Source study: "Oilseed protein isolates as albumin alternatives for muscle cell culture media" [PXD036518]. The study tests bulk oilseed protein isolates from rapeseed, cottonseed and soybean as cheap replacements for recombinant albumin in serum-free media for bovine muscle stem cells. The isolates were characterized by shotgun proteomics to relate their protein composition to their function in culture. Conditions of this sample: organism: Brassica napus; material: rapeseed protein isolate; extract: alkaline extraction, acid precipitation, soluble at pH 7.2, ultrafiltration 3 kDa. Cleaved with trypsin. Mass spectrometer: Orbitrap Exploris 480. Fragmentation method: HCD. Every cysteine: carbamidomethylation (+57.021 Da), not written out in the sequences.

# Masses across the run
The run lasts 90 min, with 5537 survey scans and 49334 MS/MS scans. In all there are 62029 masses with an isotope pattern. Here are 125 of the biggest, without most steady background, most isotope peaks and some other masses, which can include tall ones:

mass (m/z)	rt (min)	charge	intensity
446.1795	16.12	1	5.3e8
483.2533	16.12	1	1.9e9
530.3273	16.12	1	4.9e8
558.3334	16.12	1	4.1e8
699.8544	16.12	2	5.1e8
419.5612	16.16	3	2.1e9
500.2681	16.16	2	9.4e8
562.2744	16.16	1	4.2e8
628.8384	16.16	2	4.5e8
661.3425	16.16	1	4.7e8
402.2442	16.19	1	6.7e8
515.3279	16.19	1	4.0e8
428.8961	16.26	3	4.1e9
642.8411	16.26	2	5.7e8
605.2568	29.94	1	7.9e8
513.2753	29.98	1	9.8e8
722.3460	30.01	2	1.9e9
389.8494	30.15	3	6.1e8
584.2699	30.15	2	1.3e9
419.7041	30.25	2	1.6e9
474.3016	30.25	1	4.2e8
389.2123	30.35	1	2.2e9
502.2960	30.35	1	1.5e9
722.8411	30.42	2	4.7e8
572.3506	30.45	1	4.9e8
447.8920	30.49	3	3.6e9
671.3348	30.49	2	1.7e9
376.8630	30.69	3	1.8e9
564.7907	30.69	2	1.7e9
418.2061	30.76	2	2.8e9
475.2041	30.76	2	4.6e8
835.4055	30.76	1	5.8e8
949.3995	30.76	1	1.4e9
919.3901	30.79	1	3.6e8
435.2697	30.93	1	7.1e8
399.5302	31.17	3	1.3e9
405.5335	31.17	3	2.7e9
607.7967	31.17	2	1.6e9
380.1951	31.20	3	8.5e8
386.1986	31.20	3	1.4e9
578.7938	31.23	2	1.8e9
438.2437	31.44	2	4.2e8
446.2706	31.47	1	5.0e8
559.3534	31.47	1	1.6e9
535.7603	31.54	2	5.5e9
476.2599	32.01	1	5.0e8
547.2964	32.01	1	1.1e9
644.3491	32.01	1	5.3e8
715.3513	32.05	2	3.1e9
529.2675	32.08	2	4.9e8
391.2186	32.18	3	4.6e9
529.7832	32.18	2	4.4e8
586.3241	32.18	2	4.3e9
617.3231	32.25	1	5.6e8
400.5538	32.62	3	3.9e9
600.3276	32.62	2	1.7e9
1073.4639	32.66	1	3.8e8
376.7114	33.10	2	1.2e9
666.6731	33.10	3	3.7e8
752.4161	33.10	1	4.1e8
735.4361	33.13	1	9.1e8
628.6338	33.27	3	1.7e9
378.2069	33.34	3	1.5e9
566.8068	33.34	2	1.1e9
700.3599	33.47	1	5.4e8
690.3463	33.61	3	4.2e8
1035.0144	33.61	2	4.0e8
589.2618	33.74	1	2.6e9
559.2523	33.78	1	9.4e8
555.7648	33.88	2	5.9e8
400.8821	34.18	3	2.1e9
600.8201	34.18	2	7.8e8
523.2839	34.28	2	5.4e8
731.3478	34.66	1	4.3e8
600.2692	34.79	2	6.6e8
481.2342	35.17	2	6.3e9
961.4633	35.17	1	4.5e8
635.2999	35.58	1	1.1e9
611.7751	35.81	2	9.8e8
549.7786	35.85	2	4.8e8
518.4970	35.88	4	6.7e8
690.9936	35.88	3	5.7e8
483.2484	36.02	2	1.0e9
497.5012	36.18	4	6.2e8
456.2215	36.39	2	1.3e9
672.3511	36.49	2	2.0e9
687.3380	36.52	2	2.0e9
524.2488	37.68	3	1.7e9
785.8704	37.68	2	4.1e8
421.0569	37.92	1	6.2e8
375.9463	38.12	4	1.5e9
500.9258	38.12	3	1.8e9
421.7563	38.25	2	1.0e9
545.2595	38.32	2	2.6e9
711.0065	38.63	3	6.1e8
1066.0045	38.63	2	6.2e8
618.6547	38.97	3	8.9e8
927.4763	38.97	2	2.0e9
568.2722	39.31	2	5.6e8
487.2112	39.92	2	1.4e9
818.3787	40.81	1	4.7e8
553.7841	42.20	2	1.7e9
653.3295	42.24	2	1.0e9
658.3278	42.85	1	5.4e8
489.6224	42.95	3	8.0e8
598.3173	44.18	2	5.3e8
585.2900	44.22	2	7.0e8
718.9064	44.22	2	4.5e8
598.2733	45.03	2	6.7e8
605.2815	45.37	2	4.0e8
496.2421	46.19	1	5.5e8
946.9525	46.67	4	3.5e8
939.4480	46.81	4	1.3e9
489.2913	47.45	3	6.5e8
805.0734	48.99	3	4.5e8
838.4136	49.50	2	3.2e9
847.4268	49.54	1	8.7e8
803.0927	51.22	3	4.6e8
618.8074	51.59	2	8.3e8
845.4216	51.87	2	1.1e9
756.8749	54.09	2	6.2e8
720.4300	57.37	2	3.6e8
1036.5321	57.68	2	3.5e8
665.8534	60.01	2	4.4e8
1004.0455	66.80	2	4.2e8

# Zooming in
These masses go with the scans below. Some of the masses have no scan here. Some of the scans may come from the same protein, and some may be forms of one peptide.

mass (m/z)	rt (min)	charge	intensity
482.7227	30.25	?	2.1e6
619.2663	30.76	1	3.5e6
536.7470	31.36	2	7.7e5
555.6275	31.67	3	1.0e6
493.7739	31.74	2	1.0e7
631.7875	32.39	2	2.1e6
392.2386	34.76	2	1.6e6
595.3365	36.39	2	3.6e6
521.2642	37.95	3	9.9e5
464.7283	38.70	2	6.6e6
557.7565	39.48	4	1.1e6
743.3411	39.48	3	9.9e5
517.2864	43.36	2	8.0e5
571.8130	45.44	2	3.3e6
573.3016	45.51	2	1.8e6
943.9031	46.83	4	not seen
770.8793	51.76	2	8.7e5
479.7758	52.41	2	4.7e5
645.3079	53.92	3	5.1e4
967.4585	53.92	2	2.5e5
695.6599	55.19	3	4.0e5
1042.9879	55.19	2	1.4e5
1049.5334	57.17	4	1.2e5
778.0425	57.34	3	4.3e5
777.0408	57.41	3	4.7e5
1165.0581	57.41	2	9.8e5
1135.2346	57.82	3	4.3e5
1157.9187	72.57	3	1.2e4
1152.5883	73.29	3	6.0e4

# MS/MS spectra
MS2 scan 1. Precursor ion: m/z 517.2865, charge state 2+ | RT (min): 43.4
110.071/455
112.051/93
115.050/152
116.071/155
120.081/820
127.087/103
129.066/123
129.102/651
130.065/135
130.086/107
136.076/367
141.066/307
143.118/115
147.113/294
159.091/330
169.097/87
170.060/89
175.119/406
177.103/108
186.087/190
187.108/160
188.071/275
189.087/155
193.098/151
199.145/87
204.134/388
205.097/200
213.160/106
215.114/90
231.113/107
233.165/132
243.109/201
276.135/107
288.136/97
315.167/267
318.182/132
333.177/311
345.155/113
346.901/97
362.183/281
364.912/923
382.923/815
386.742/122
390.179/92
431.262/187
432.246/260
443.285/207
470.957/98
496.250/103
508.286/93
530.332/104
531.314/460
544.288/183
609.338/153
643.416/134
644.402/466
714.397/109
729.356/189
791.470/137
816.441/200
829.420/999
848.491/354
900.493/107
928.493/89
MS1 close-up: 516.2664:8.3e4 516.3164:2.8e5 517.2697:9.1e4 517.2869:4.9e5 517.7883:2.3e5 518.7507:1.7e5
Peak assignments: y1 +K = 147.11, y2 +G = 204.13, y3 +E = 333.18, y4 +V = 432.25, y5 +V = 531.31, y6 +I = 644.40, y7 +F = 791.47, y8 +G = 848.49, b2 +GG = 115.05, b3 +A = 186.09, b4 +G = 243.11, b5 +F = 390.18, y1-H2O = 129.10, y1-NH3 = 130.09, y2-NH3 = 187.11, y3-H2O = 315.17, a4 = 215.11, a5 = 362.18, prec-H2O(2+) = 508.29, internal-AGF = 276.14, internal-GFI = 318.18, imm(F) = 120.08
Putative peptide: GGAGFIVVEGK (confident, 99%)
Protein: BnaAnng10080D protein (BnaAnng10080D, A0A078II13)

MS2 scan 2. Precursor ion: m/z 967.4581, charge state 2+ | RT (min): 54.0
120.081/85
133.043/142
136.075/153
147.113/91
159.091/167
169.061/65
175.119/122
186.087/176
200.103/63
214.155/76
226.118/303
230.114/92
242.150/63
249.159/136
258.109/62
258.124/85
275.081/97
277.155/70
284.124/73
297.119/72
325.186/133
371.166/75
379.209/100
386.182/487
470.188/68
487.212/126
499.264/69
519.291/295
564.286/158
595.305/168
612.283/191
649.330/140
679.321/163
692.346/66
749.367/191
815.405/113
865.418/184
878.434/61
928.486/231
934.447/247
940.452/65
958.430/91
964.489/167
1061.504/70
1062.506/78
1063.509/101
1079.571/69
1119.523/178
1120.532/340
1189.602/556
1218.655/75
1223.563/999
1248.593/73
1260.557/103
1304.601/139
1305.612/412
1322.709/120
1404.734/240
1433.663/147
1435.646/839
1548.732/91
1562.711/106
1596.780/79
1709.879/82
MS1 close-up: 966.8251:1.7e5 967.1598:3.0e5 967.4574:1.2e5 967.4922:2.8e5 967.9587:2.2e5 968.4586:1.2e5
Peak assignments: y1 +R = 175.12, y5 = 649.33, y7 +QY = 940.45, y10 +PGE = 1223.56, y10(2+) = 612.28, y12 +PD = 1435.65, y13 +L = 1548.73, b2 +WA = 258.12, b3 +Q = 386.18, b4 +L = 499.26, b8 = 865.42, internal-PGE = 284.12, imm(F) = 120.08, imm(Y) = 136.08, imm(W) = 159.09
Putative peptide: WAQLPDPGEQYPTFER (confident, 99%)
Protein: a variant or close relative of BnaAnng10080D protein (BnaAnng10080D, A0A078II13)

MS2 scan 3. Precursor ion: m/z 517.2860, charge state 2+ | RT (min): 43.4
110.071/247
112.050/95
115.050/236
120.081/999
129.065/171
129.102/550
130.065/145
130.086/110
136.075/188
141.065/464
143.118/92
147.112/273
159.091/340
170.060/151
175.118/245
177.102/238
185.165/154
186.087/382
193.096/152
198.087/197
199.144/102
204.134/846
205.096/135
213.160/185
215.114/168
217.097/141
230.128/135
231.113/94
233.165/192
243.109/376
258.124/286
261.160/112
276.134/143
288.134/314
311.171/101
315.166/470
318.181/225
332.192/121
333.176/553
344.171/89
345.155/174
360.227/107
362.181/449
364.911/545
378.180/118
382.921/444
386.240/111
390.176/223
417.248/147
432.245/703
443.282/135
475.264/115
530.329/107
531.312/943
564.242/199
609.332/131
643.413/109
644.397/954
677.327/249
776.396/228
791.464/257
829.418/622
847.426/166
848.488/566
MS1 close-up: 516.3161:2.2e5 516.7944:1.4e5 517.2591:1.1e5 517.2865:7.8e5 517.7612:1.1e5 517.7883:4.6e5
Same precursor as scan 1 and at about the same time. Shared peaks include that scan's y1, y2, y3, y4, y5, y6, y7 and y8.
Peak assignments: y1 +K = 147.11, y2 +G = 204.13, y3 +E = 333.18, y4 +V = 432.25, y5 +V = 531.31, y6 +I = 644.40, y7 +F = 791.46, y8 +G = 848.49, b2 +GG = 115.05, b3 +A = 186.09, b4 +G = 243.11, b5 +F = 390.18, y1-H2O = 129.10, y1-NH3 = 130.09, y3-H2O = 315.17, a4 = 215.11, a5 = 362.18, internal-GA = 129.07, internal-GF-CO = 177.10, internal-IV-CO = 185.17, internal-VV = 199.14, internal-GF = 205.10, internal-IV = 213.16, internal-FI-CO = 233.17, internal-FI = 261.16, internal-AGF = 276.13, internal-GFI = 318.18, internal-FIV = 360.23, internal-GFIV = 417.25, imm(F) = 120.08
Putative peptide: GGAGFIVVEGK (confident, 99%)
Protein: BnaAnng10080D protein (BnaAnng10080D, A0A078II13)

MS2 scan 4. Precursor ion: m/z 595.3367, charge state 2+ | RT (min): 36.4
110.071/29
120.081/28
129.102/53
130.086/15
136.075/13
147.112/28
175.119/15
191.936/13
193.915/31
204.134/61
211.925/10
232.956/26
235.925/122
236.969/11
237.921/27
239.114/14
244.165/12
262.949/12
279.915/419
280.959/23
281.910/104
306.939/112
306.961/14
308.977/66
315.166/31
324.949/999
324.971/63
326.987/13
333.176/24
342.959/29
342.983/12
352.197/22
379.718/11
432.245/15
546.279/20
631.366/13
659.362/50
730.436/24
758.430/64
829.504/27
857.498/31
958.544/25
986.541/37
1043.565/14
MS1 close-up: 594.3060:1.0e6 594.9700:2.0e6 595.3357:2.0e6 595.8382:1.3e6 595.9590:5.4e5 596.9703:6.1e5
Relative to scan 1, this peptide measures about 156.10 Da heavier. Recurring here: that scan's y1, y2, y3 and y4. Shifted by that mass: scan 1's b5 to 546.28 (b6 here).
Peak assignments: y1 +K = 147.11, y2 +G = 204.13, y3 +E = 333.18, y4 +V = 432.25, b6 = 546.28, b7 +I = 659.36, b8 +V = 758.43, b8(2+) = 379.72, b9 +V = 857.50, b10 +E = 986.54, b11 +G = 1043.57, y1-H2O = 129.10, y1-NH3 = 130.09, y3-H2O = 315.17, a7 = 631.37, a8 = 730.44, a9 = 829.50, a10 = 958.54, imm(F) = 120.08
Putative peptide: RGGAGFIVVEGK (confident, 99%)
Protein: BnaAnng10080D protein (BnaAnng10080D, A0A078II13)

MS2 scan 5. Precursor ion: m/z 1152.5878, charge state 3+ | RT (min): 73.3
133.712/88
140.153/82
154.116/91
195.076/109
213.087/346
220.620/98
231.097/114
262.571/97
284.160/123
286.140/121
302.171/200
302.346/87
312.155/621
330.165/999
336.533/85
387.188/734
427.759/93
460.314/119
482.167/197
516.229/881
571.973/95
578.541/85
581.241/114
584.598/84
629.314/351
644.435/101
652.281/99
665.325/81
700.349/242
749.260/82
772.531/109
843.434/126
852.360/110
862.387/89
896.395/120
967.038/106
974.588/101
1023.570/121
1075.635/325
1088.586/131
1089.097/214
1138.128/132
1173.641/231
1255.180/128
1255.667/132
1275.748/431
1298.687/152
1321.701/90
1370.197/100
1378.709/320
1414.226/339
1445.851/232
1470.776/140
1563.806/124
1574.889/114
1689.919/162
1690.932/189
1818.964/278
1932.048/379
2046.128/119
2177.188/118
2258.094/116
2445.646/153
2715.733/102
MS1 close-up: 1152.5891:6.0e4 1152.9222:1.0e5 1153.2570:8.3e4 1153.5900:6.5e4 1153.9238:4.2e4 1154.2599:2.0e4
Peak assignments: y4 = 460.31, y6 +IA = 644.44, y7 +K = 772.53, y9 +SD = 974.59, y10 +T = 1075.64, y12 +SI = 1275.75, y14 +GI = 1445.85, y15 +E = 1574.89, y16 +D = 1689.92, y17 +E = 1818.96, y18 +L = 1932.05, y20(2+) +MI = 1088.59, y21(2+) +V = 1138.13, y22(2+) +A = 1173.64, y23(2+) +Y = 1255.18, y24(2+) +S = 1298.69, y25(2+) +C = 1378.71, y26(2+) +A = 1414.23, y27(2+) +L = 1470.78, y29(2+) +GE = 1563.81, b2 +[Acetyl]-ST = 231.10, b3 +V = 330.17, b4 +G = 387.19, b5 +E = 516.23, b6 +L = 629.31, b7 +A = 700.35, y25-NH3(2+) = 1370.20, b2-H2O = 213.09, b3-H2O = 312.16, a3 = 302.17, internal-VGE = 286.14, internal-ACSY = 482.17, y20(2+) M+1 = 1089.10, y16 M+1 = 1690.93
Putative peptide: [Acetyl]-STVGELACSYAVMILEDEGISITSDKIATLVK (confident, 99%)
Protein: BnaA09g51520D protein (BnaA09g51520D, A0A078H4X7)

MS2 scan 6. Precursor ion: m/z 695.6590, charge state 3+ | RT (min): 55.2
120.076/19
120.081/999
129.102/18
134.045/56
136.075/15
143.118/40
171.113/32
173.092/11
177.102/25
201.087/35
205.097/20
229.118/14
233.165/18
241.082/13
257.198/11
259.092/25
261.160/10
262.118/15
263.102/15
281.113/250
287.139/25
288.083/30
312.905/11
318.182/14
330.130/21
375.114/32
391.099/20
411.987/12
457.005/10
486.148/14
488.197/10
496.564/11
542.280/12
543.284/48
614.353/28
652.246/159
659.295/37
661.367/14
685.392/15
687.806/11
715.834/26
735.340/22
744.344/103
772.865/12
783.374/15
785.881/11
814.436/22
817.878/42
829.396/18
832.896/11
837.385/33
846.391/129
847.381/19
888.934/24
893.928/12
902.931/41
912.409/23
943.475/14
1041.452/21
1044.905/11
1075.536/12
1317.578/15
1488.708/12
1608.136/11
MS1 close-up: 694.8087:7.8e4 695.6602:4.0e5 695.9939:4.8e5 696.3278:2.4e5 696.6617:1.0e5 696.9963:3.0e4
Peak assignments: y1 +D = 134.05, y2 +F = 281.11, b2 +KK = 257.20, b2(2+) = 129.10, b5 +EEV = 614.35, b6 +A = 685.39, b7 +E = 814.44, b8 +E = 943.48, b12 = 1317.58, b12(2+) = 659.30, b13(2+) +L = 715.83, b14(2+) +G = 744.34, b15(2+) +F = 817.88, b16(2+) +G = 846.39, b17(2+) +L = 902.93, y2-H2O = 263.10, b14-H2O(2+) = 735.34, b16-H2O(2+) = 837.39, b17-H2O(2+) = 893.93, internal-VA-CO = 143.12, internal-VA = 171.11, internal-AE-CO = 173.09, internal-GF-CO = 177.10, internal-AE = 201.09, internal-GF = 205.10, internal-EV = 229.12, internal-LF-CO = 233.17, internal-EE-H2O = 241.08, internal-EE = 259.09, internal-LF = 261.16, internal-GFG = 262.12, internal-DGD = 288.08, internal-LGF = 318.18, internal-AEE = 330.13, internal-SDGD = 375.11, imm(F) = 120.08
Putative peptide: KKEEVAEESDGDLGFGLFD (confident, 99%)
Protein: BnaA09g51520D protein (BnaA09g51520D, A0A078H4X7)

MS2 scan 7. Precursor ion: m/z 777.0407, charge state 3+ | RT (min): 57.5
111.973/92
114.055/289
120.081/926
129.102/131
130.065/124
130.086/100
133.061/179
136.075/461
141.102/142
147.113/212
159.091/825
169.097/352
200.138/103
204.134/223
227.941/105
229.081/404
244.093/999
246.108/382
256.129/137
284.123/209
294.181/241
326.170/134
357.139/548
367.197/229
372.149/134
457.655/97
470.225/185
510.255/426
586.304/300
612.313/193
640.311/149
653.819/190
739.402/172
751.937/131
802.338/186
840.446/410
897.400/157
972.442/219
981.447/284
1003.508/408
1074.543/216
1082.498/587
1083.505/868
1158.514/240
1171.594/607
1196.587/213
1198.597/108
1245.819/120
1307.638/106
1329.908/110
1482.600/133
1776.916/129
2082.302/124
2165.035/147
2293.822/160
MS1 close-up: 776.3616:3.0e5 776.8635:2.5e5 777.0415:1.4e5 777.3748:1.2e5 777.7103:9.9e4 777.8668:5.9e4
Peak assignments: y1 +K = 147.11, y2 +G = 204.13, y3 +Y = 367.20, y7 = 739.40, y8 +T = 840.45, y9 +Y = 1003.51, y10 +A = 1074.54, y11 +P = 1171.59, y11(2+) = 586.30, b9 = 802.34, b11 +LG = 972.44, b12 +W = 1158.51, y1-H2O = 129.10, y1-NH3 = 130.09, internal-PA-CO = 141.10, internal-PA = 169.10, internal-EPG = 284.12, internal-PGELGW = 640.31, imm(F) = 120.08, imm(Y) = 136.08, imm(W) = 159.09
Putative peptide: FGGGAEPGELGWPAYTTATVYGK (fairly confident, 90%)
Protein: BnaAnng10080D protein (BnaAnng10080D, A0A078II13)

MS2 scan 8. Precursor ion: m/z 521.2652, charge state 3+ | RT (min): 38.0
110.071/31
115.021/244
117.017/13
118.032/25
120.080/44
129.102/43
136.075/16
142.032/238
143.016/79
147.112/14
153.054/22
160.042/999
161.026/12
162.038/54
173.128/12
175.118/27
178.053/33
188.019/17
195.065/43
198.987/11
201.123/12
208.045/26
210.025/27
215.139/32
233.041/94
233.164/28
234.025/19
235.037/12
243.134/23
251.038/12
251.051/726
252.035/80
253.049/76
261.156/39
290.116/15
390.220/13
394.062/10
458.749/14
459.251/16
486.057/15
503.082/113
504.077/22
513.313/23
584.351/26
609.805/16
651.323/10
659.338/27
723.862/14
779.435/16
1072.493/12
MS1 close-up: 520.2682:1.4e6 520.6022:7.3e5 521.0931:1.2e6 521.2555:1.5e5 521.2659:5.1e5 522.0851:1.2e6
Peak assignments: y1 +R = 175.12, y10 = 1072.49, y12(2+) +TK = 651.32, b2 +FI = 261.16, a2 = 233.16, imm(F) = 120.08
Putative peptide: FITKLDEEGGPEAR (doubtful, 30%); else FLTKLDEEGGPEAR (doubtful, 30%)
These differ only by I and L, which have the same mass.
Protein: BnaAnng10080D protein (BnaAnng10080D, A0A078II13), if the peptide is right

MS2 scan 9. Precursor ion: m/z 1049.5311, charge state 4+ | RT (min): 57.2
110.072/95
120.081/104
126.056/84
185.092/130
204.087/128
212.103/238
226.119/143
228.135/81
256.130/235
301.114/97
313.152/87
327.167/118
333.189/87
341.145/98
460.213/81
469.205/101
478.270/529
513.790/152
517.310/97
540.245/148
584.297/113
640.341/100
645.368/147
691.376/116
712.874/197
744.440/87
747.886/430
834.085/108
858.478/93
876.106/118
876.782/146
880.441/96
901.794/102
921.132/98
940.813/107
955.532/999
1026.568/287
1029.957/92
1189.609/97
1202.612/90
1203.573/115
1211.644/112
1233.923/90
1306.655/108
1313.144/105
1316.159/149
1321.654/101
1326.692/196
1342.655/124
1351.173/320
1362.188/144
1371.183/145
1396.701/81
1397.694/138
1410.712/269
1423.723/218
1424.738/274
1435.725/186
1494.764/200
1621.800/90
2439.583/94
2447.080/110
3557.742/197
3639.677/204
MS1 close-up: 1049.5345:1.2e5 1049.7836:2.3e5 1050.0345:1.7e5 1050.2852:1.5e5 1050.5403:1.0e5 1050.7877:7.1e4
Peak assignments: y3 +GTR = 333.19, y5 +AL = 517.31, y6 +Q = 645.37, y7 +V = 744.44, y8 +N = 858.48, y9 +P = 955.53, y9(2+) = 478.27, y10 +A = 1026.57, y10(2+) = 513.79, y12 +GQ = 1211.64, y15 +PAN[Deamidated] = 1494.76, y15(2+) = 747.89, b3 +TPN = 313.15, b12(2+) = 691.38, b23(2+) = 1351.17, b22-H2O(2+) = 1306.66, b23-NH3(2+) = 1342.66, internal-PN = 212.10, internal-NI = 228.14, internal-N[Deamidated]GQ = 301.11, internal-PAN[Deamidated]G = 341.15, internal-PAN[Deamidated]GQ = 469.21, internal-PAN[Deamidated]GQA = 540.25, imm(H) = 110.07, imm(F) = 120.08
Putative peptide: TPNISIDKHLYVFDFNTHTWSIAPAN[Deamidated]GQAPNVQALGTR (fairly confident, 90%)
Protein: BnaAnng10080D protein (BnaAnng10080D, A0A078II13)

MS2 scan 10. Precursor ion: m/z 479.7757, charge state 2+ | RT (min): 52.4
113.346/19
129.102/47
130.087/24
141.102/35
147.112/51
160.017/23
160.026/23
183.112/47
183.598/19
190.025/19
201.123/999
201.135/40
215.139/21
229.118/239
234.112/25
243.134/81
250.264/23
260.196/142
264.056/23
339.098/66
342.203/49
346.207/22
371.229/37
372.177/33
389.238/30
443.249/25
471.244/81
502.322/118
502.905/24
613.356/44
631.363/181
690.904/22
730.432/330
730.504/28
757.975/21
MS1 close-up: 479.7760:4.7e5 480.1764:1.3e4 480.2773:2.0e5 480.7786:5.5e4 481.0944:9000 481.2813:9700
Peak assignments: y1 +K = 147.11, y2 +L = 260.20, y3 +E = 389.24, y4 +L = 502.32, y5 +E = 631.36, y6 +V = 730.43, b2 +DI = 229.12, y1-H2O = 129.10, y1-NH3 = 130.09, y3-H2O = 371.23, y5-H2O = 613.36, a2 = 201.12, internal-EL-CO = 215.14, internal-EL = 243.13, internal-IVE = 342.20, internal-ELE = 372.18, internal-VELE = 471.24
Putative peptide: DIVELELK (fairly confident, 95%)
Protein: Lipoyl-binding domain-containing protein (HID58_008740, A0ABQ8DQV3) (or a close relative)

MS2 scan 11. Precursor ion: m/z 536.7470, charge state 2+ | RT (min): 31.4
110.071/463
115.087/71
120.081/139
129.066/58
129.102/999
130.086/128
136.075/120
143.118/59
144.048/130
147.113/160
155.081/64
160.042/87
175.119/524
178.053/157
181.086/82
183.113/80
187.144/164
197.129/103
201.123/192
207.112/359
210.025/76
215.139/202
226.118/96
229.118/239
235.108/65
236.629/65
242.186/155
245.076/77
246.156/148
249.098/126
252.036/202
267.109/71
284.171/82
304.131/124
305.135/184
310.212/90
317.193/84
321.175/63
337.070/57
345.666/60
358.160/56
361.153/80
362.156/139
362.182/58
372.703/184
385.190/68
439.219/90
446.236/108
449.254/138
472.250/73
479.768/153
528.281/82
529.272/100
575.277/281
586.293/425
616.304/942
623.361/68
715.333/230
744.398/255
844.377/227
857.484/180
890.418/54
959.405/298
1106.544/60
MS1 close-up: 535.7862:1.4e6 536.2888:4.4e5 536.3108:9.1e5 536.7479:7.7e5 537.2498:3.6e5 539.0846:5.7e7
Peak assignments: y1 +R = 175.12, y2 +A = 246.16, y4 +PE = 472.25, y5 +G = 529.27, y6 +G = 586.29, y7 +E = 715.33, y8 +E = 844.38, y9 +D = 959.41, b2 +LD = 229.12, b3 +E = 358.16, a2 = 201.12
Putative peptide: LDEEGGPEAR (confident, 99%)
Protein: BnaAnng10080D protein (BnaAnng10080D, A0A078II13)

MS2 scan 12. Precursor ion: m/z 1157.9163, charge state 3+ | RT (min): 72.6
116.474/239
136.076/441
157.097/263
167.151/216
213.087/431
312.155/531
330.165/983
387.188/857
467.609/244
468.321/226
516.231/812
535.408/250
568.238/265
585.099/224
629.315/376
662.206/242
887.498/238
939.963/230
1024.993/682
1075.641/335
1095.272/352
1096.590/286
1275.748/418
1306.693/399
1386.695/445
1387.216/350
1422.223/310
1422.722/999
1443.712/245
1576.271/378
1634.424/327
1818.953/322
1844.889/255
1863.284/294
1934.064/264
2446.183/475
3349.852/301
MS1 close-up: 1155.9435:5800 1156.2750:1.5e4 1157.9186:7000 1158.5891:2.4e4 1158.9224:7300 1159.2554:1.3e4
Against scan 5, the neutral mass is about 15.99 Da heavier. Shared peaks include that scan's b3, b4, b5, b6, y10, y12 and y17. Moved by the same mass, divided by the ion's charge: that scan's y20(2+) to 1096.59, y24(2+) to 1306.69, y25(2+) to 1386.70, y26(2+) to 1422.22.
Peak assignments: y10 = 1075.64, y12 +SI = 1275.75, y17 = 1818.95, y20(2+) +M[Oxidation]IL = 1096.59, y24(2+) = 1306.69, y25(2+) +C = 1386.70, y26(2+) +A = 1422.22, b3 +[Acetyl]-STV = 330.17, b4 +G = 387.19, b5 +E = 516.23, b6 +L = 629.32, b2-H2O = 213.09, b3-H2O = 312.16, internal-VG = 157.10, imm(Y) = 136.08, y26(2+) M+1 = 1422.72
Putative peptide: [Acetyl]-STVGELACSYAVM[Oxidation]ILEDEGISITSDKIATLVK (fairly confident, 90%)
Protein: BnaA09g51520D protein (BnaA09g51520D, A0A078H4X7)

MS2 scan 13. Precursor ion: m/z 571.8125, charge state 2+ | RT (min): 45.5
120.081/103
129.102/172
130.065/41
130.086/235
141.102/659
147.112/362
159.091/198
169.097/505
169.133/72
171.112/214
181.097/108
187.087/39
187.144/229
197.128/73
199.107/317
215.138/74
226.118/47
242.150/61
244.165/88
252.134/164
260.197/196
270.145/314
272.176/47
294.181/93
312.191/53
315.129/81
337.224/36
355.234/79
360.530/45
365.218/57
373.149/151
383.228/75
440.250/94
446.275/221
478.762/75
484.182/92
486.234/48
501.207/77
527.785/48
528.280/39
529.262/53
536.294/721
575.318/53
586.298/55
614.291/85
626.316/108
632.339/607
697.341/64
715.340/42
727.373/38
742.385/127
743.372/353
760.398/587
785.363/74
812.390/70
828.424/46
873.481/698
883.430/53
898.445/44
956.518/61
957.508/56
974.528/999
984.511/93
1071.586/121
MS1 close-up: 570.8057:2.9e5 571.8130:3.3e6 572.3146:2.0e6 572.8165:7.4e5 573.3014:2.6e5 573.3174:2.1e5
Peak assignments: y1 +K = 147.11, y2 +I = 260.20, y3 +W = 446.28, y4 +E = 575.32, y5 +G = 632.34, y6 +Q = 760.40, y7 +L = 873.48, y8 +T = 974.53, y9 +P = 1071.59, y9(2+) = 536.29, b2 +AP = 169.10, b3 +T = 270.15, b4 +L = 383.23, b8 = 883.43, y1-H2O = 129.10, y1-NH3 = 130.09, y6-H2O = 742.39, y6-NH3 = 743.37, y8-H2O = 956.52, y8-NH3 = 957.51, y8-H2O(2+) = 478.76, y9-NH3(2+) = 527.79, b3-H2O = 252.13, b4-H2O = 365.22, a2 = 141.10, a3 = 242.15, a4 = 355.23, internal-PT-CO = 171.11, internal-PT-H2O = 181.10, internal-TL-CO = 187.14, internal-TL-H2O = 197.13, internal-PT = 199.11, internal-TL = 215.14, internal-PTL-H2O = 294.18, internal-PTL = 312.19, internal-QGE = 315.13, internal-GEW = 373.15, internal-PTLQ = 440.25, internal-GEWI = 486.23, internal-QGEW = 501.21, internal-PTLQGE = 626.32, imm(W) = 159.09
Putative peptide: APTLQGEWIK (confident, 99%)
Protein: BnaAnng10080D protein (BnaAnng10080D, A0A078II13)

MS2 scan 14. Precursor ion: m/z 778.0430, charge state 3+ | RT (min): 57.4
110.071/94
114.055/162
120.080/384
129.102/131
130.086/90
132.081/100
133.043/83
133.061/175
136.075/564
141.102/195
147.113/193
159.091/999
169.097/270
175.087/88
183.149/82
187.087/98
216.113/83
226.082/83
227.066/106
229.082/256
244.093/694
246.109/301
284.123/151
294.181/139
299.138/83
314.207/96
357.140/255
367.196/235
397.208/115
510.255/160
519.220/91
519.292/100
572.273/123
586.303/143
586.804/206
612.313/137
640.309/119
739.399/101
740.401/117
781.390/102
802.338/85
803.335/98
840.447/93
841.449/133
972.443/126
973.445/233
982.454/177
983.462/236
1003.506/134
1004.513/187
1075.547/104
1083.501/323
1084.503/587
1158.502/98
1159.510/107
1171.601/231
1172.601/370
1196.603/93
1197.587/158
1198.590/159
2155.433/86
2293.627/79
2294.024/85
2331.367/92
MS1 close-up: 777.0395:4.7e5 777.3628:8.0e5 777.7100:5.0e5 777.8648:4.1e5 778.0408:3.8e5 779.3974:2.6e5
Peak assignments: y1 +K = 147.11, y3 +YG = 367.20, y7 = 739.40, y8 +T = 840.45, y9 +Y = 1003.51, y11 +PA = 1171.60, y11(2+) = 586.30, b6 = 519.22, b9 +PGE = 802.34, b11 +LG = 972.44, y1-H2O = 129.10, y1-NH3 = 130.09, b2-H2O = 187.09, internal-EPG = 284.12, internal-PGEL = 397.21, internal-PGELGW = 640.31, imm(F) = 120.08, imm(Y) = 136.08, imm(W) = 159.09, y11(2+) M+1 = 586.80, y7 M+1 = 740.40, b9 M+1 = 803.34, y8 M+1 = 841.45, b11 M+1 = 973.45, y9 M+1 = 1004.51, y11 M+1 = 1172.60
Putative peptide: FGGGAEPGELGWPAYTTATVYGK isolated at M+3 (fairly confident, 90%)
Protein: BnaAnng10080D protein (BnaAnng10080D, A0A078II13)

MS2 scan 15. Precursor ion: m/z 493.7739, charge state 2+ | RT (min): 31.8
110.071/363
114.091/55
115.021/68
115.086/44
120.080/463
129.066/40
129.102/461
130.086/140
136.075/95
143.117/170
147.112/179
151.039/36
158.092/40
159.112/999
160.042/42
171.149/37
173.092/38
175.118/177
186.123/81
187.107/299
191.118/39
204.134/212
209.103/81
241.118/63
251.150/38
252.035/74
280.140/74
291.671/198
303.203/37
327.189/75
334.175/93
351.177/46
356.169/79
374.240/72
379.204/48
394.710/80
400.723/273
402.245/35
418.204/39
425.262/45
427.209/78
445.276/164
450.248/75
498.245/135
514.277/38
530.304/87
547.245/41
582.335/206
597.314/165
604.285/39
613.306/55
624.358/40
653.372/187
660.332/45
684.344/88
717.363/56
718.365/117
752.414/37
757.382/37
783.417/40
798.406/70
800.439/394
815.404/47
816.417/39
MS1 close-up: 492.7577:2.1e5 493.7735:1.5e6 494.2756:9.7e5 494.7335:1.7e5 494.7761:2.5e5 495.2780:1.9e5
Peak assignments: y1 +K = 147.11, y2 +G = 204.13, y3 +V = 303.20, y4 +A = 374.24, y5 +A = 445.28, y6 +H = 582.34, y6(2+) = 291.67, y7 +A = 653.37, y7(2+) = 327.19, y8 +F = 800.44, y8(2+) = 400.72, b2 +SV = 187.11, b3 +F = 334.18, b6 +AHA = 613.31, b7 +A = 684.34, b8 +V = 783.42, y1-H2O = 129.10, y1-NH3 = 130.09, y2-H2O = 186.12, a2 = 159.11, internal-AH = 209.10, internal-AHA = 280.14, internal-AHAA = 351.18, internal-FAH = 356.17, internal-FAHA = 427.21, imm(H) = 110.07, imm(F) = 120.08
Putative peptide: SVFAHAAVGK (confident, 99%)
Protein: BnaAnng10080D protein (BnaAnng10080D, A0A078II13)

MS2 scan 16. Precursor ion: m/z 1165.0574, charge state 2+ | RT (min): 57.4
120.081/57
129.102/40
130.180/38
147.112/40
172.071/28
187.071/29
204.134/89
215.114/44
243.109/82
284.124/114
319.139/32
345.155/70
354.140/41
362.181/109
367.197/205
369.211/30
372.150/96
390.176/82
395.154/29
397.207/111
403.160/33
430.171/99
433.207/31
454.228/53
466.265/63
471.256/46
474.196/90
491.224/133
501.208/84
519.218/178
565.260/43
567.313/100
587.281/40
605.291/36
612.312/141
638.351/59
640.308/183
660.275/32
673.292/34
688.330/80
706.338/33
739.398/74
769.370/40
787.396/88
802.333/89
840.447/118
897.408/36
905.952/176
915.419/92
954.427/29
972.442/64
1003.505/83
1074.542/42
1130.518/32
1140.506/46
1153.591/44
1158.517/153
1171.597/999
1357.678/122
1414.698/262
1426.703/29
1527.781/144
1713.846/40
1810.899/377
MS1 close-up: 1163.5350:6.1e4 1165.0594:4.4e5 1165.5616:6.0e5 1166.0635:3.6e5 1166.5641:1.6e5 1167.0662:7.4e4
Same neutral mass as scan 7, at another charge and at about the same time. Shared peaks include that scan's y1, y2, y3, y7, y8, y9, y10 and y11.
Peak assignments: y1 +K = 147.11, y2 +G = 204.13, y3 +Y = 367.20, y4 +V = 466.27, y5 +T = 567.31, y6 +A = 638.35, y7 +T = 739.40, y8 +T = 840.45, y9 +Y = 1003.51, y10 +A = 1074.54, y11 +P = 1171.60, y12 +W = 1357.68, y13 +G = 1414.70, y14 +L = 1527.78, y16 +GE = 1713.85, y17 +P = 1810.90, y17(2+) = 905.95, b4 = 319.14, b5 +A = 390.18, b6 +E = 519.22, b8 +PG = 673.29, b9 +E = 802.33, b10 +L = 915.42, b11 +G = 972.44, b12 +W = 1158.52, y1-H2O = 129.10, y11-H2O = 1153.59, b6-H2O = 501.21, b10-H2O = 897.41, b11-H2O = 954.43, b12-H2O = 1140.51, a5 = 362.18, a6 = 491.22, a12 = 1130.52, internal-GGG = 172.07, internal-GE = 187.07, internal-GGGA = 243.11, internal-EPG = 284.12, internal-PGEL = 397.21, internal-PAYT = 433.21, internal-PGELG = 454.23, internal-PAYTTA = 605.29, internal-PGELGW = 640.31, imm(F) = 120.08
Putative peptide: FGGGAEPGELGWPAYTTATVYGK (confident, 99%)
Protein: BnaAnng10080D protein (BnaAnng10080D, A0A078II13)

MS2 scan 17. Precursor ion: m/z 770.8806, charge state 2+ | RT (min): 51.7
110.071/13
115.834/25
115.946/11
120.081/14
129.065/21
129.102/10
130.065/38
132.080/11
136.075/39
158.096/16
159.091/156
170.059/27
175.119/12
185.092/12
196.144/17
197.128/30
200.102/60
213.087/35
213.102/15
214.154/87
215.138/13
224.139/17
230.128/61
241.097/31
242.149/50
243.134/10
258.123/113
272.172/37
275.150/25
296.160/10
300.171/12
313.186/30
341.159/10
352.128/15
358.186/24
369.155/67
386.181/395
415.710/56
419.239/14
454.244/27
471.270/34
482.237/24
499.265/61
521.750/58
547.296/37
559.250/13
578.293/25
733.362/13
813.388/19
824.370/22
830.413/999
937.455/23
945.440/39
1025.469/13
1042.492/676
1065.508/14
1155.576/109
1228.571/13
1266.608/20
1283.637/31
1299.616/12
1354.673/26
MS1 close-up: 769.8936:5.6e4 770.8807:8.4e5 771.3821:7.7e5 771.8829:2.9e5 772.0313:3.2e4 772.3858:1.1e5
Peak assignments: y1 +R = 175.12, y2 +P = 272.17, y3 +F = 419.24, y4 +Q = 547.30, y6 +GE = 733.36, y7 +P = 830.41, y7(2+) = 415.71, y8 +D = 945.44, y9 +P = 1042.49, y9(2+) = 521.75, y10 +L = 1155.58, y10(2+) = 578.29, y11 +Q = 1283.64, y12 +A = 1354.67, b2 +WA = 258.12, b3 +Q = 386.18, b4 +L = 499.27, y7-NH3 = 813.39, y9-NH3 = 1025.47, y11-NH3 = 1266.61, b3-NH3 = 369.16, b4-NH3 = 482.24, a2 = 230.13, a3 = 358.19, a4 = 471.27, internal-PD-CO = 185.09, internal-AQ = 200.10, internal-PD = 213.09, internal-QL-CO = 214.15, internal-QL = 242.15, internal-AQL = 313.19, internal-PGEQF = 559.25, imm(F) = 120.08, imm(W) = 159.09
Putative peptide: WAQLPDPGEQFPR (confident, 99%)
Protein: BnaAnng10080D protein (BnaAnng10080D, A0A078II13)

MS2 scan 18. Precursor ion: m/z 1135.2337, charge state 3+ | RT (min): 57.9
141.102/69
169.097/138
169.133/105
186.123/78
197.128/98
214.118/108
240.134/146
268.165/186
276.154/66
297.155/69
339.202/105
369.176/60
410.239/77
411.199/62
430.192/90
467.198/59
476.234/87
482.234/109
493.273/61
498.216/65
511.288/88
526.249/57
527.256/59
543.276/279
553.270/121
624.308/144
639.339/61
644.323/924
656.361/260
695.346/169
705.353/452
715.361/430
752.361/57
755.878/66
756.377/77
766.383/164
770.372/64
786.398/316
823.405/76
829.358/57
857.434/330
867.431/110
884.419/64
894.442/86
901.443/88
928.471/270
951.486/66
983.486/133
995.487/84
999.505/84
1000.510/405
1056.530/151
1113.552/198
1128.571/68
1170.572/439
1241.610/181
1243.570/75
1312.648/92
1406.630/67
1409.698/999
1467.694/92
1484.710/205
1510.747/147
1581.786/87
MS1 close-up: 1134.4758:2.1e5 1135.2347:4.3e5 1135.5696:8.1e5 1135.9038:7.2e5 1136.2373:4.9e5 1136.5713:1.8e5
Peak assignments: y2 +EK = 276.15, y4 +AE = 476.23, y6 +PA = 644.32, y7 +A = 715.36, y8 +A = 786.40, y9 +A = 857.43, y10 +A = 928.47, y11 +A = 999.51, y12 +G = 1056.53, y13 +G = 1113.55, y14 +G = 1170.57, y15 +A = 1241.61, y16 +A = 1312.65, y17 +P = 1409.70, y17(2+) = 705.35, y18 +T = 1510.75, y18(2+) = 755.88, b2 +NV = 214.12, b4 +TD = 430.19, b5 +L = 543.28, b6 +I = 656.36, b8 +MN = 901.44, b9 +V = 1000.51, b11 +GA = 1128.57, b17 = 1484.71, y23-H2O(2+) = 951.49, b3-H2O = 297.16, b5-NH3 = 526.25, b6-NH3 = 639.34, b7-NH3 = 770.37, b8-NH3 = 884.42, b9-NH3 = 983.49, b17-NH3 = 1467.69, a2 = 186.12, internal-AP-CO = 141.10, internal-AP = 169.10, internal-PV-CO = 169.13, internal-PV = 197.13, internal-PAA = 240.13, internal-APV = 268.17, internal-APVA = 339.20, internal-PAAE = 369.18, internal-PVAAA = 410.24, internal-PAAGGG = 411.20, internal-PAAEE = 498.22, internal-PVAAAT = 511.29, y18(2+) M+1 = 756.38
Putative peptide: NVTDLIMNVGAGGGGGAPVAAATPAAGGGAAAAAPAAEEK (confident, 99%)
Protein: BnaA09g51520D protein (BnaA09g51520D, A0A078H4X7)

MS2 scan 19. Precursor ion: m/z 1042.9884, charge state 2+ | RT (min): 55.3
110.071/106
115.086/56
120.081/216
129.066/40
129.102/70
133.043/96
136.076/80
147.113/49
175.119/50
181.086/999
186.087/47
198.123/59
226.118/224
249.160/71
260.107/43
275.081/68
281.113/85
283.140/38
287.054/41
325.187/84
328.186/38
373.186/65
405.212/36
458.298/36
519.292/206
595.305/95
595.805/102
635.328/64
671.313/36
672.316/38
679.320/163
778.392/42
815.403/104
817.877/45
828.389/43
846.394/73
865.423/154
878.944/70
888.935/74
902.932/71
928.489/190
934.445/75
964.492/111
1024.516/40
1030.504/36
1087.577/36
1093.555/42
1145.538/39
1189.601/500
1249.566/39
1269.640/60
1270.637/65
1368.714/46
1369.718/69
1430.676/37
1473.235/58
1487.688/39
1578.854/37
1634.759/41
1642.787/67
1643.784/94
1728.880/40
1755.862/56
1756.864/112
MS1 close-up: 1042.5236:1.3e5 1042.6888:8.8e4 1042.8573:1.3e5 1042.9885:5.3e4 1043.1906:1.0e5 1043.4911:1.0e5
Same neutral mass as scan 6, at another charge and at about the same time. Shared peaks include scan 6's b15(2+), b16(2+), b17(2+) and y2.
Peak assignments: y2 +FD = 281.11, b9 = 1030.50, b10 +D = 1145.54, b13 +GDL = 1430.68, b14 +G = 1487.69, b15 +F = 1634.76, b15(2+) = 817.88, b16(2+) +G = 846.39, b17(2+) +L = 902.93, y8-H2O = 865.42, imm(F) = 120.08
Putative peptide: KKEEVAEESDGDLGFGLFD (fairly confident, 90%)
Protein: BnaA09g51520D protein (BnaA09g51520D, A0A078H4X7)

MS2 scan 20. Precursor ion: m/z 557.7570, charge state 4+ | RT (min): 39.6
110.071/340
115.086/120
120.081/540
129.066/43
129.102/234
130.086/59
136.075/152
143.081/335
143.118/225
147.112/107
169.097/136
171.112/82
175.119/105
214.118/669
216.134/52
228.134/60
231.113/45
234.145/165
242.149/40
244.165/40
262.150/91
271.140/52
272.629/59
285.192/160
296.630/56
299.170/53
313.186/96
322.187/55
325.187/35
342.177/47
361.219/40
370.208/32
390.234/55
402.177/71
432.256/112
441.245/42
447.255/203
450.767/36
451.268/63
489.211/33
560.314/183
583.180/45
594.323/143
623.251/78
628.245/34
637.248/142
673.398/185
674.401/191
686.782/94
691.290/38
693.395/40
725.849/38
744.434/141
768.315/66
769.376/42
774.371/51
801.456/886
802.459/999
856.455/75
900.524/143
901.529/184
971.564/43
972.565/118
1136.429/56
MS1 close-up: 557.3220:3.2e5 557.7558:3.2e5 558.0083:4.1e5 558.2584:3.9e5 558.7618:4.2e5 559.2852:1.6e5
Peak assignments: y1 +K = 147.11, y2 +S = 234.15, y4 +GV = 390.23, y5 +G = 447.26, y6 +F = 594.32, y7 +V = 693.40, y8 +Y = 856.46, y13(2+) = 725.85, b3 +TYH = 402.18, b4 +S = 489.21, b6 +MA = 691.29, b10 = 1136.43, b11(2+) +H = 637.25, b12(2+) +V = 686.78, b13(2+) +Y = 768.32, y1-H2O = 129.10, y1-NH3 = 130.09, y2-H2O = 216.13, b11-H2O(2+) = 628.25, imm(H) = 110.07, imm(F) = 120.08, imm(Y) = 136.08
Putative peptide: TYHSMASDENHVYVFGGVSK (confident, 99%)
Protein: BnaAnng10080D protein (BnaAnng10080D, A0A078II13)
Likely also present: AAAVGALQAVSR/2 at m/z 557.32, with b2 = 143.08, y1 = 175.12, b3 = 214.12, y2 = 262.15, b4 = 313.19, y3 = 361.22, b5 = 370.21, y4 = 432.26, b6 = 441.25, y5 = 560.31, y6 = 673.40, y7 = 744.43, y8 = 801.46, y9 = 900.52, y10 = 971.56

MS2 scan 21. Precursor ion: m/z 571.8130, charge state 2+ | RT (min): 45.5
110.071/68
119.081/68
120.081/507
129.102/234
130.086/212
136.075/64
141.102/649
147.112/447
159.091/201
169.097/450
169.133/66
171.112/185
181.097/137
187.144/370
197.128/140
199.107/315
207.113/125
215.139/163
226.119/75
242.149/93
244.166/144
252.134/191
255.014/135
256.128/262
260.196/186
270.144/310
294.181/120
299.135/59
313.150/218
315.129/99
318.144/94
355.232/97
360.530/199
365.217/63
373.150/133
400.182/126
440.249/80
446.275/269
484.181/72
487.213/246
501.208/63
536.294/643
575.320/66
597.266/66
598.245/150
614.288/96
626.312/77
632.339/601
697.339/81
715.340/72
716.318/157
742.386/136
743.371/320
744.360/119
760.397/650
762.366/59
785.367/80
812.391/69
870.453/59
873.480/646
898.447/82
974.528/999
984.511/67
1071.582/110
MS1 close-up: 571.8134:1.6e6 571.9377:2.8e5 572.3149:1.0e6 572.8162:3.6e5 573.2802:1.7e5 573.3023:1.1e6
Same precursor as scan 13 and at about the same time. The peaks in common include that scan's y3, y4, y5, y6, y7, y8, y9 and y9(2+).
Peak assignments: y1 +K = 147.11, y2 +I = 260.20, y3 +W = 446.28, y4 +E = 575.32, y5 +G = 632.34, y6 +Q = 760.40, y7 +L = 873.48, y8 +T = 974.53, y9 +P = 1071.58, y9(2+) = 536.29, b2 +AP = 169.10, b3 +T = 270.14, y1-H2O = 129.10, y1-NH3 = 130.09, y6-H2O = 742.39, y6-NH3 = 743.37, b3-H2O = 252.13, b4-H2O = 365.22, a2 = 141.10, a3 = 242.15, internal-PT-CO = 171.11, internal-PT-H2O = 181.10, internal-TL-CO = 187.14, internal-TL-H2O = 197.13, internal-PT = 199.11, internal-TL = 215.14, internal-QGE = 315.13, internal-GEW = 373.15, internal-PTLQ = 440.25, internal-QGEW = 501.21, internal-PTLQGE = 626.31, imm(W) = 159.09
Putative peptide: APTLQGEWIK (confident, 99%)
Protein: BnaAnng10080D protein (BnaAnng10080D, A0A078II13)

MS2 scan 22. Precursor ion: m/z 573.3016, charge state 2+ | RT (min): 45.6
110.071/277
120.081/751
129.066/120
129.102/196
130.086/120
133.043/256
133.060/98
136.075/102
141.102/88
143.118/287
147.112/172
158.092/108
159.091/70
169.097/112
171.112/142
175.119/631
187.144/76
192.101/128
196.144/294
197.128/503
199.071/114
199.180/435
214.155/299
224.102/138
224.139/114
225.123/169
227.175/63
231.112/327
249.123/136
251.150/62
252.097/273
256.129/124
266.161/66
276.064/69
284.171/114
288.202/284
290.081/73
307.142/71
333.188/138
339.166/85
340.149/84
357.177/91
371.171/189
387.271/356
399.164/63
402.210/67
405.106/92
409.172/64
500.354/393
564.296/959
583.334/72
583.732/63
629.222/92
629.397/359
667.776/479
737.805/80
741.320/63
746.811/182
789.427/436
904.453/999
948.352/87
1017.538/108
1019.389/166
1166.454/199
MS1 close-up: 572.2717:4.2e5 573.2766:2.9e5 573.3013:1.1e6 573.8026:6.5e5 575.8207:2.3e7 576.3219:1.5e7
Peak assignments: y1 +R = 175.12, y2 +I = 288.20, y3 +V = 387.27, y4 +L = 500.35, y5 +E = 629.40, y6 +C = 789.43, y7 +D = 904.45, y8 +L = 1017.54, b3 +QLD = 357.18, y1-NH3 = 158.09, b2-H2O = 224.14, b2-NH3 = 225.12, b3-H2O = 339.17, b3-NH3 = 340.15, b5-NH3 = 629.22, b6-H2O = 741.32, a2 = 214.16, prec-H2O(2+) = 564.30, internal-DC = 276.06, internal-CE = 290.08, internal-DCE = 405.11, imm(C(cam)) = 133.04
Putative peptide: QLDCELVIR (tentative, 50%); else QLDCEIVIR (tentative, 50%)
These differ only by I and L, which have the same mass.
Protein: Lipoyl-binding domain-containing protein (HID58_008740, A0ABQ8DQV3)

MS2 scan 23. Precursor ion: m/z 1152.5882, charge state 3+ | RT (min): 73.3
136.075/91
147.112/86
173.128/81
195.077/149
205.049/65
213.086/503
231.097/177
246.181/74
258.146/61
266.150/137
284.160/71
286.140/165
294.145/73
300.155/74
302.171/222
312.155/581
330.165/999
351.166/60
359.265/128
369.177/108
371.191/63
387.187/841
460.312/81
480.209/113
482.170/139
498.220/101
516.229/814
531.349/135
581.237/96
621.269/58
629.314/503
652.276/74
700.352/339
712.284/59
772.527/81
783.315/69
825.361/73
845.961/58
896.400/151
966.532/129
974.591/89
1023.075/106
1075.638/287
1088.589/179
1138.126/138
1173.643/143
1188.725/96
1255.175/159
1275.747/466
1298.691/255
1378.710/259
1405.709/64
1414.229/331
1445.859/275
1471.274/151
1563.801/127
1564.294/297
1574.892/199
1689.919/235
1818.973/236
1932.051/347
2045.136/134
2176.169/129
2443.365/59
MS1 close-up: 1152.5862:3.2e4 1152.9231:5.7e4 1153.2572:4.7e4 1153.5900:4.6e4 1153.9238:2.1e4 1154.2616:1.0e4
Same precursor as scan 5 and at about the same time. The peaks in common include scan 5's y20(2+), y21(2+), y22(2+), y23(2+), y24(2+), y25(2+), y26(2+) and y29(2+).
Peak assignments: y1 +K = 147.11, y2 +V = 246.18, y3 +L = 359.27, y4 +T = 460.31, y5 +A = 531.35, y7 +KI = 772.53, y9 +SD = 974.59, y10 +T = 1075.64, y11 +I = 1188.73, y12 +S = 1275.75, y14 +GI = 1445.86, y15 +E = 1574.89, y16 +D = 1689.92, y17 +E = 1818.97, y18 +L = 1932.05, y18(2+) = 966.53, y19 +I = 2045.14, y19(2+) = 1023.08, y20 +M = 2176.17, y20(2+) = 1088.59, y21(2+) +V = 1138.13, y22(2+) +A = 1173.64, y23(2+) +Y = 1255.18, y24(2+) +S = 1298.69, y25(2+) +C = 1378.71, y26(2+) +A = 1414.23, y29(2+) +GEL = 1563.80, b2 +[Acetyl]-ST = 231.10, b3 +V = 330.17, b4 +G = 387.19, b5 +E = 516.23, b6 +L = 629.31, b7 +A = 700.35, y26-NH3(2+) = 1405.71, b2-H2O = 213.09, b3-H2O = 312.16, b4-H2O = 369.18, b5-H2O = 498.22, a3 = 302.17, internal-TVG = 258.15, internal-VGE = 286.14, internal-GEL = 300.16, internal-GELA = 371.19, internal-ACSY = 482.17, imm(Y) = 136.08, y29(2+) M+1 = 1564.29
Putative peptide: [Acetyl]-STVGELACSYAVMILEDEGISITSDKIATLVK (confident, 99%)
Protein: BnaA09g51520D protein (BnaA09g51520D, A0A078H4X7)

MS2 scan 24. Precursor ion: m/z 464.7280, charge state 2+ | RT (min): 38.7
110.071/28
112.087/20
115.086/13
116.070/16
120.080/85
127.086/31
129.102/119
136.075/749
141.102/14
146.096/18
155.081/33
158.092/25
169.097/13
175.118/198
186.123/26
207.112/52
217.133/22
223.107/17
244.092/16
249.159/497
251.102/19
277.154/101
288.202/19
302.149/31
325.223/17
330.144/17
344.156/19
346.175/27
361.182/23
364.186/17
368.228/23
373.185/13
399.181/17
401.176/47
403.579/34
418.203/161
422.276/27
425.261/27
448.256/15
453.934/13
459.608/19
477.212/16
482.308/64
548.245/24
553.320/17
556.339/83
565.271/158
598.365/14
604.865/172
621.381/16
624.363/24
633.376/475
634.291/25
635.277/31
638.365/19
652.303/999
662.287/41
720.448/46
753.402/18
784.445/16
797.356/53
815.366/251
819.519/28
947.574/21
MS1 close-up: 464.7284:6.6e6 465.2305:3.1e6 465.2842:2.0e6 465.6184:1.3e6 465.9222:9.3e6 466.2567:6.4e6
Peak assignments: y1 +R = 175.12, y3 +GE = 361.18, y4 +G = 418.20, y5 +F = 565.27, y6 +S = 652.30, y7 +Y = 815.37, b2 +LY = 277.15, b3 +S = 364.19, y1-NH3 = 158.09, y3-NH3 = 344.16, y4-NH3 = 401.18, y5-NH3 = 548.25, y6-H2O = 634.29, y6-NH3 = 635.28, y7-H2O = 797.36, y7-H2O(2+) = 399.18, b3-H2O = 346.18, a2 = 249.16, internal-YS-CO = 223.11, internal-GGE = 244.09, internal-YS = 251.10, imm(R-NH3) = 112.09, imm(F) = 120.08, imm(Y) = 136.08
Putative peptide: LYSFGGER (confident, 99%)
Protein: BnaAnng10080D protein (BnaAnng10080D, A0A078II13)

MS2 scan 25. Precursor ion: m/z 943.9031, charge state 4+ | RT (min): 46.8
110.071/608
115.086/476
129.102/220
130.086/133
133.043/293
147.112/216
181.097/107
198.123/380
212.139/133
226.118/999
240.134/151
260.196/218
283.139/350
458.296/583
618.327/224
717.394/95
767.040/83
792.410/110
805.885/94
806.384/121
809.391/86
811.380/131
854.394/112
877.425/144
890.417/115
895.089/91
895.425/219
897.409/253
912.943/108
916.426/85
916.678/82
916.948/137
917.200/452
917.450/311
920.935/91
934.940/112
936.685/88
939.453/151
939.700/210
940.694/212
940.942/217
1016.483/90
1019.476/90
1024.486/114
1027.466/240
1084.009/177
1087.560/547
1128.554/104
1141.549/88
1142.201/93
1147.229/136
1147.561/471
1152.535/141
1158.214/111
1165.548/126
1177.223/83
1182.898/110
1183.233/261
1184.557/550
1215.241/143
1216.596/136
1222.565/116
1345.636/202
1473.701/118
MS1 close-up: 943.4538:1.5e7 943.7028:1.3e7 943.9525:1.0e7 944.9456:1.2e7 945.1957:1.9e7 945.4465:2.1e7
Peak assignments: none
Putative peptide: not identified

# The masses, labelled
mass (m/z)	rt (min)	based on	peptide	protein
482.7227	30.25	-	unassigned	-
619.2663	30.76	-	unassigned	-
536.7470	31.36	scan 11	LDEEGGPEAR	BnaAnng10080D protein (A0A078II13)
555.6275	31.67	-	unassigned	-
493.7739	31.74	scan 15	SVFAHAAVGK	BnaAnng10080D protein (A0A078II13)
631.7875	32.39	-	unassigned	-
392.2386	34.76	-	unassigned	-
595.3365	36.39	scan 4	RGGAGFIVVEGK	BnaAnng10080D protein (A0A078II13)
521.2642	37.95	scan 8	FITKLDEEGGPEAR (only a guess)	BnaAnng10080D protein (A0A078II13), if the peptide is right
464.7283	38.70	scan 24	LYSFGGER	BnaAnng10080D protein (A0A078II13)
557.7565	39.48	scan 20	TYHSMASDENHVYVFGGVSK	BnaAnng10080D protein (A0A078II13)
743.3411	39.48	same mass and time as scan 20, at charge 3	TYHSMASDENHVYVFGGVSK	BnaAnng10080D protein (A0A078II13)
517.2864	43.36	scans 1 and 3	GGAGFIVVEGK	BnaAnng10080D protein (A0A078II13)
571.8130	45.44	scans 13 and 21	APTLQGEWIK	BnaAnng10080D protein (A0A078II13)
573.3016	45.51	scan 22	QLDCELVIR (I or L uncertain)	Lipoyl-binding domain-containing protein (A0ABQ8DQV3)
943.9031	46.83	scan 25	unassigned	-
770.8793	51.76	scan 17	WAQLPDPGEQFPR	BnaAnng10080D protein (A0A078II13)
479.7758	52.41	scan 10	DIVELELK	Lipoyl-binding domain-containing protein (A0ABQ8DQV3) (or a close relative)
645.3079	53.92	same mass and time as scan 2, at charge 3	WAQLPDPGEQYPTFER	a variant or close relative of BnaAnng10080D protein (A0A078II13)
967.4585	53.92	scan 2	WAQLPDPGEQYPTFER	a variant or close relative of BnaAnng10080D protein (A0A078II13)
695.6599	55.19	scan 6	KKEEVAEESDGDLGFGLFD	BnaA09g51520D protein (A0A078H4X7)
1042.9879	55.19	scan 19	KKEEVAEESDGDLGFGLFD	BnaA09g51520D protein (A0A078H4X7)
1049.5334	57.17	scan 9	TPNISIDKHLYVFDFNTHTWSIAPAN[Deamidated]GQAPNVQALGTR	BnaAnng10080D protein (A0A078II13)
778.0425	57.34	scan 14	FGGGAEPGELGWPAYTTATVYGK isolated at M+3	BnaAnng10080D protein (A0A078II13)
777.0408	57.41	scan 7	FGGGAEPGELGWPAYTTATVYGK	BnaAnng10080D protein (A0A078II13)
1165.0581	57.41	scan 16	FGGGAEPGELGWPAYTTATVYGK	BnaAnng10080D protein (A0A078II13)
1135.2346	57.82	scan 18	NVTDLIMNVGAGGGGGAPVAAATPAAGGGAAAAAPAAEEK	BnaA09g51520D protein (A0A078H4X7)
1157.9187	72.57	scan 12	[Acetyl]-STVGELACSYAVM[Oxidation]ILEDEGISITSDKIATLVK	BnaA09g51520D protein (A0A078H4X7)
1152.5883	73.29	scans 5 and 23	[Acetyl]-STVGELACSYAVMILEDEGISITSDKIATLVK	BnaA09g51520D protein (A0A078H4X7)

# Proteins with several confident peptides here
- Scans 1, 2, 3, 4, 7, 9, 11, 13, 14, 15, 16, 17, 20, 21 and 24: 11 peptides of BnaAnng10080D protein (BnaAnng10080D, A0A078II13) or of its close relatives. Scan 8 may belong here too.
- Scans 5, 6, 12, 18, 19 and 23: 3 peptides of BnaA09g51520D protein (BnaA09g51520D, A0A078H4X7). These scans cover residues 2-33 and 55-113 of its 113 residues.
- Scans 10 and 22: 2 peptides of Lipoyl-binding domain-containing protein (HID58_008740, A0ABQ8DQV3). These scans cover residues 158-174 of its 513 residues. 1 of the peptides could also come from a close relative.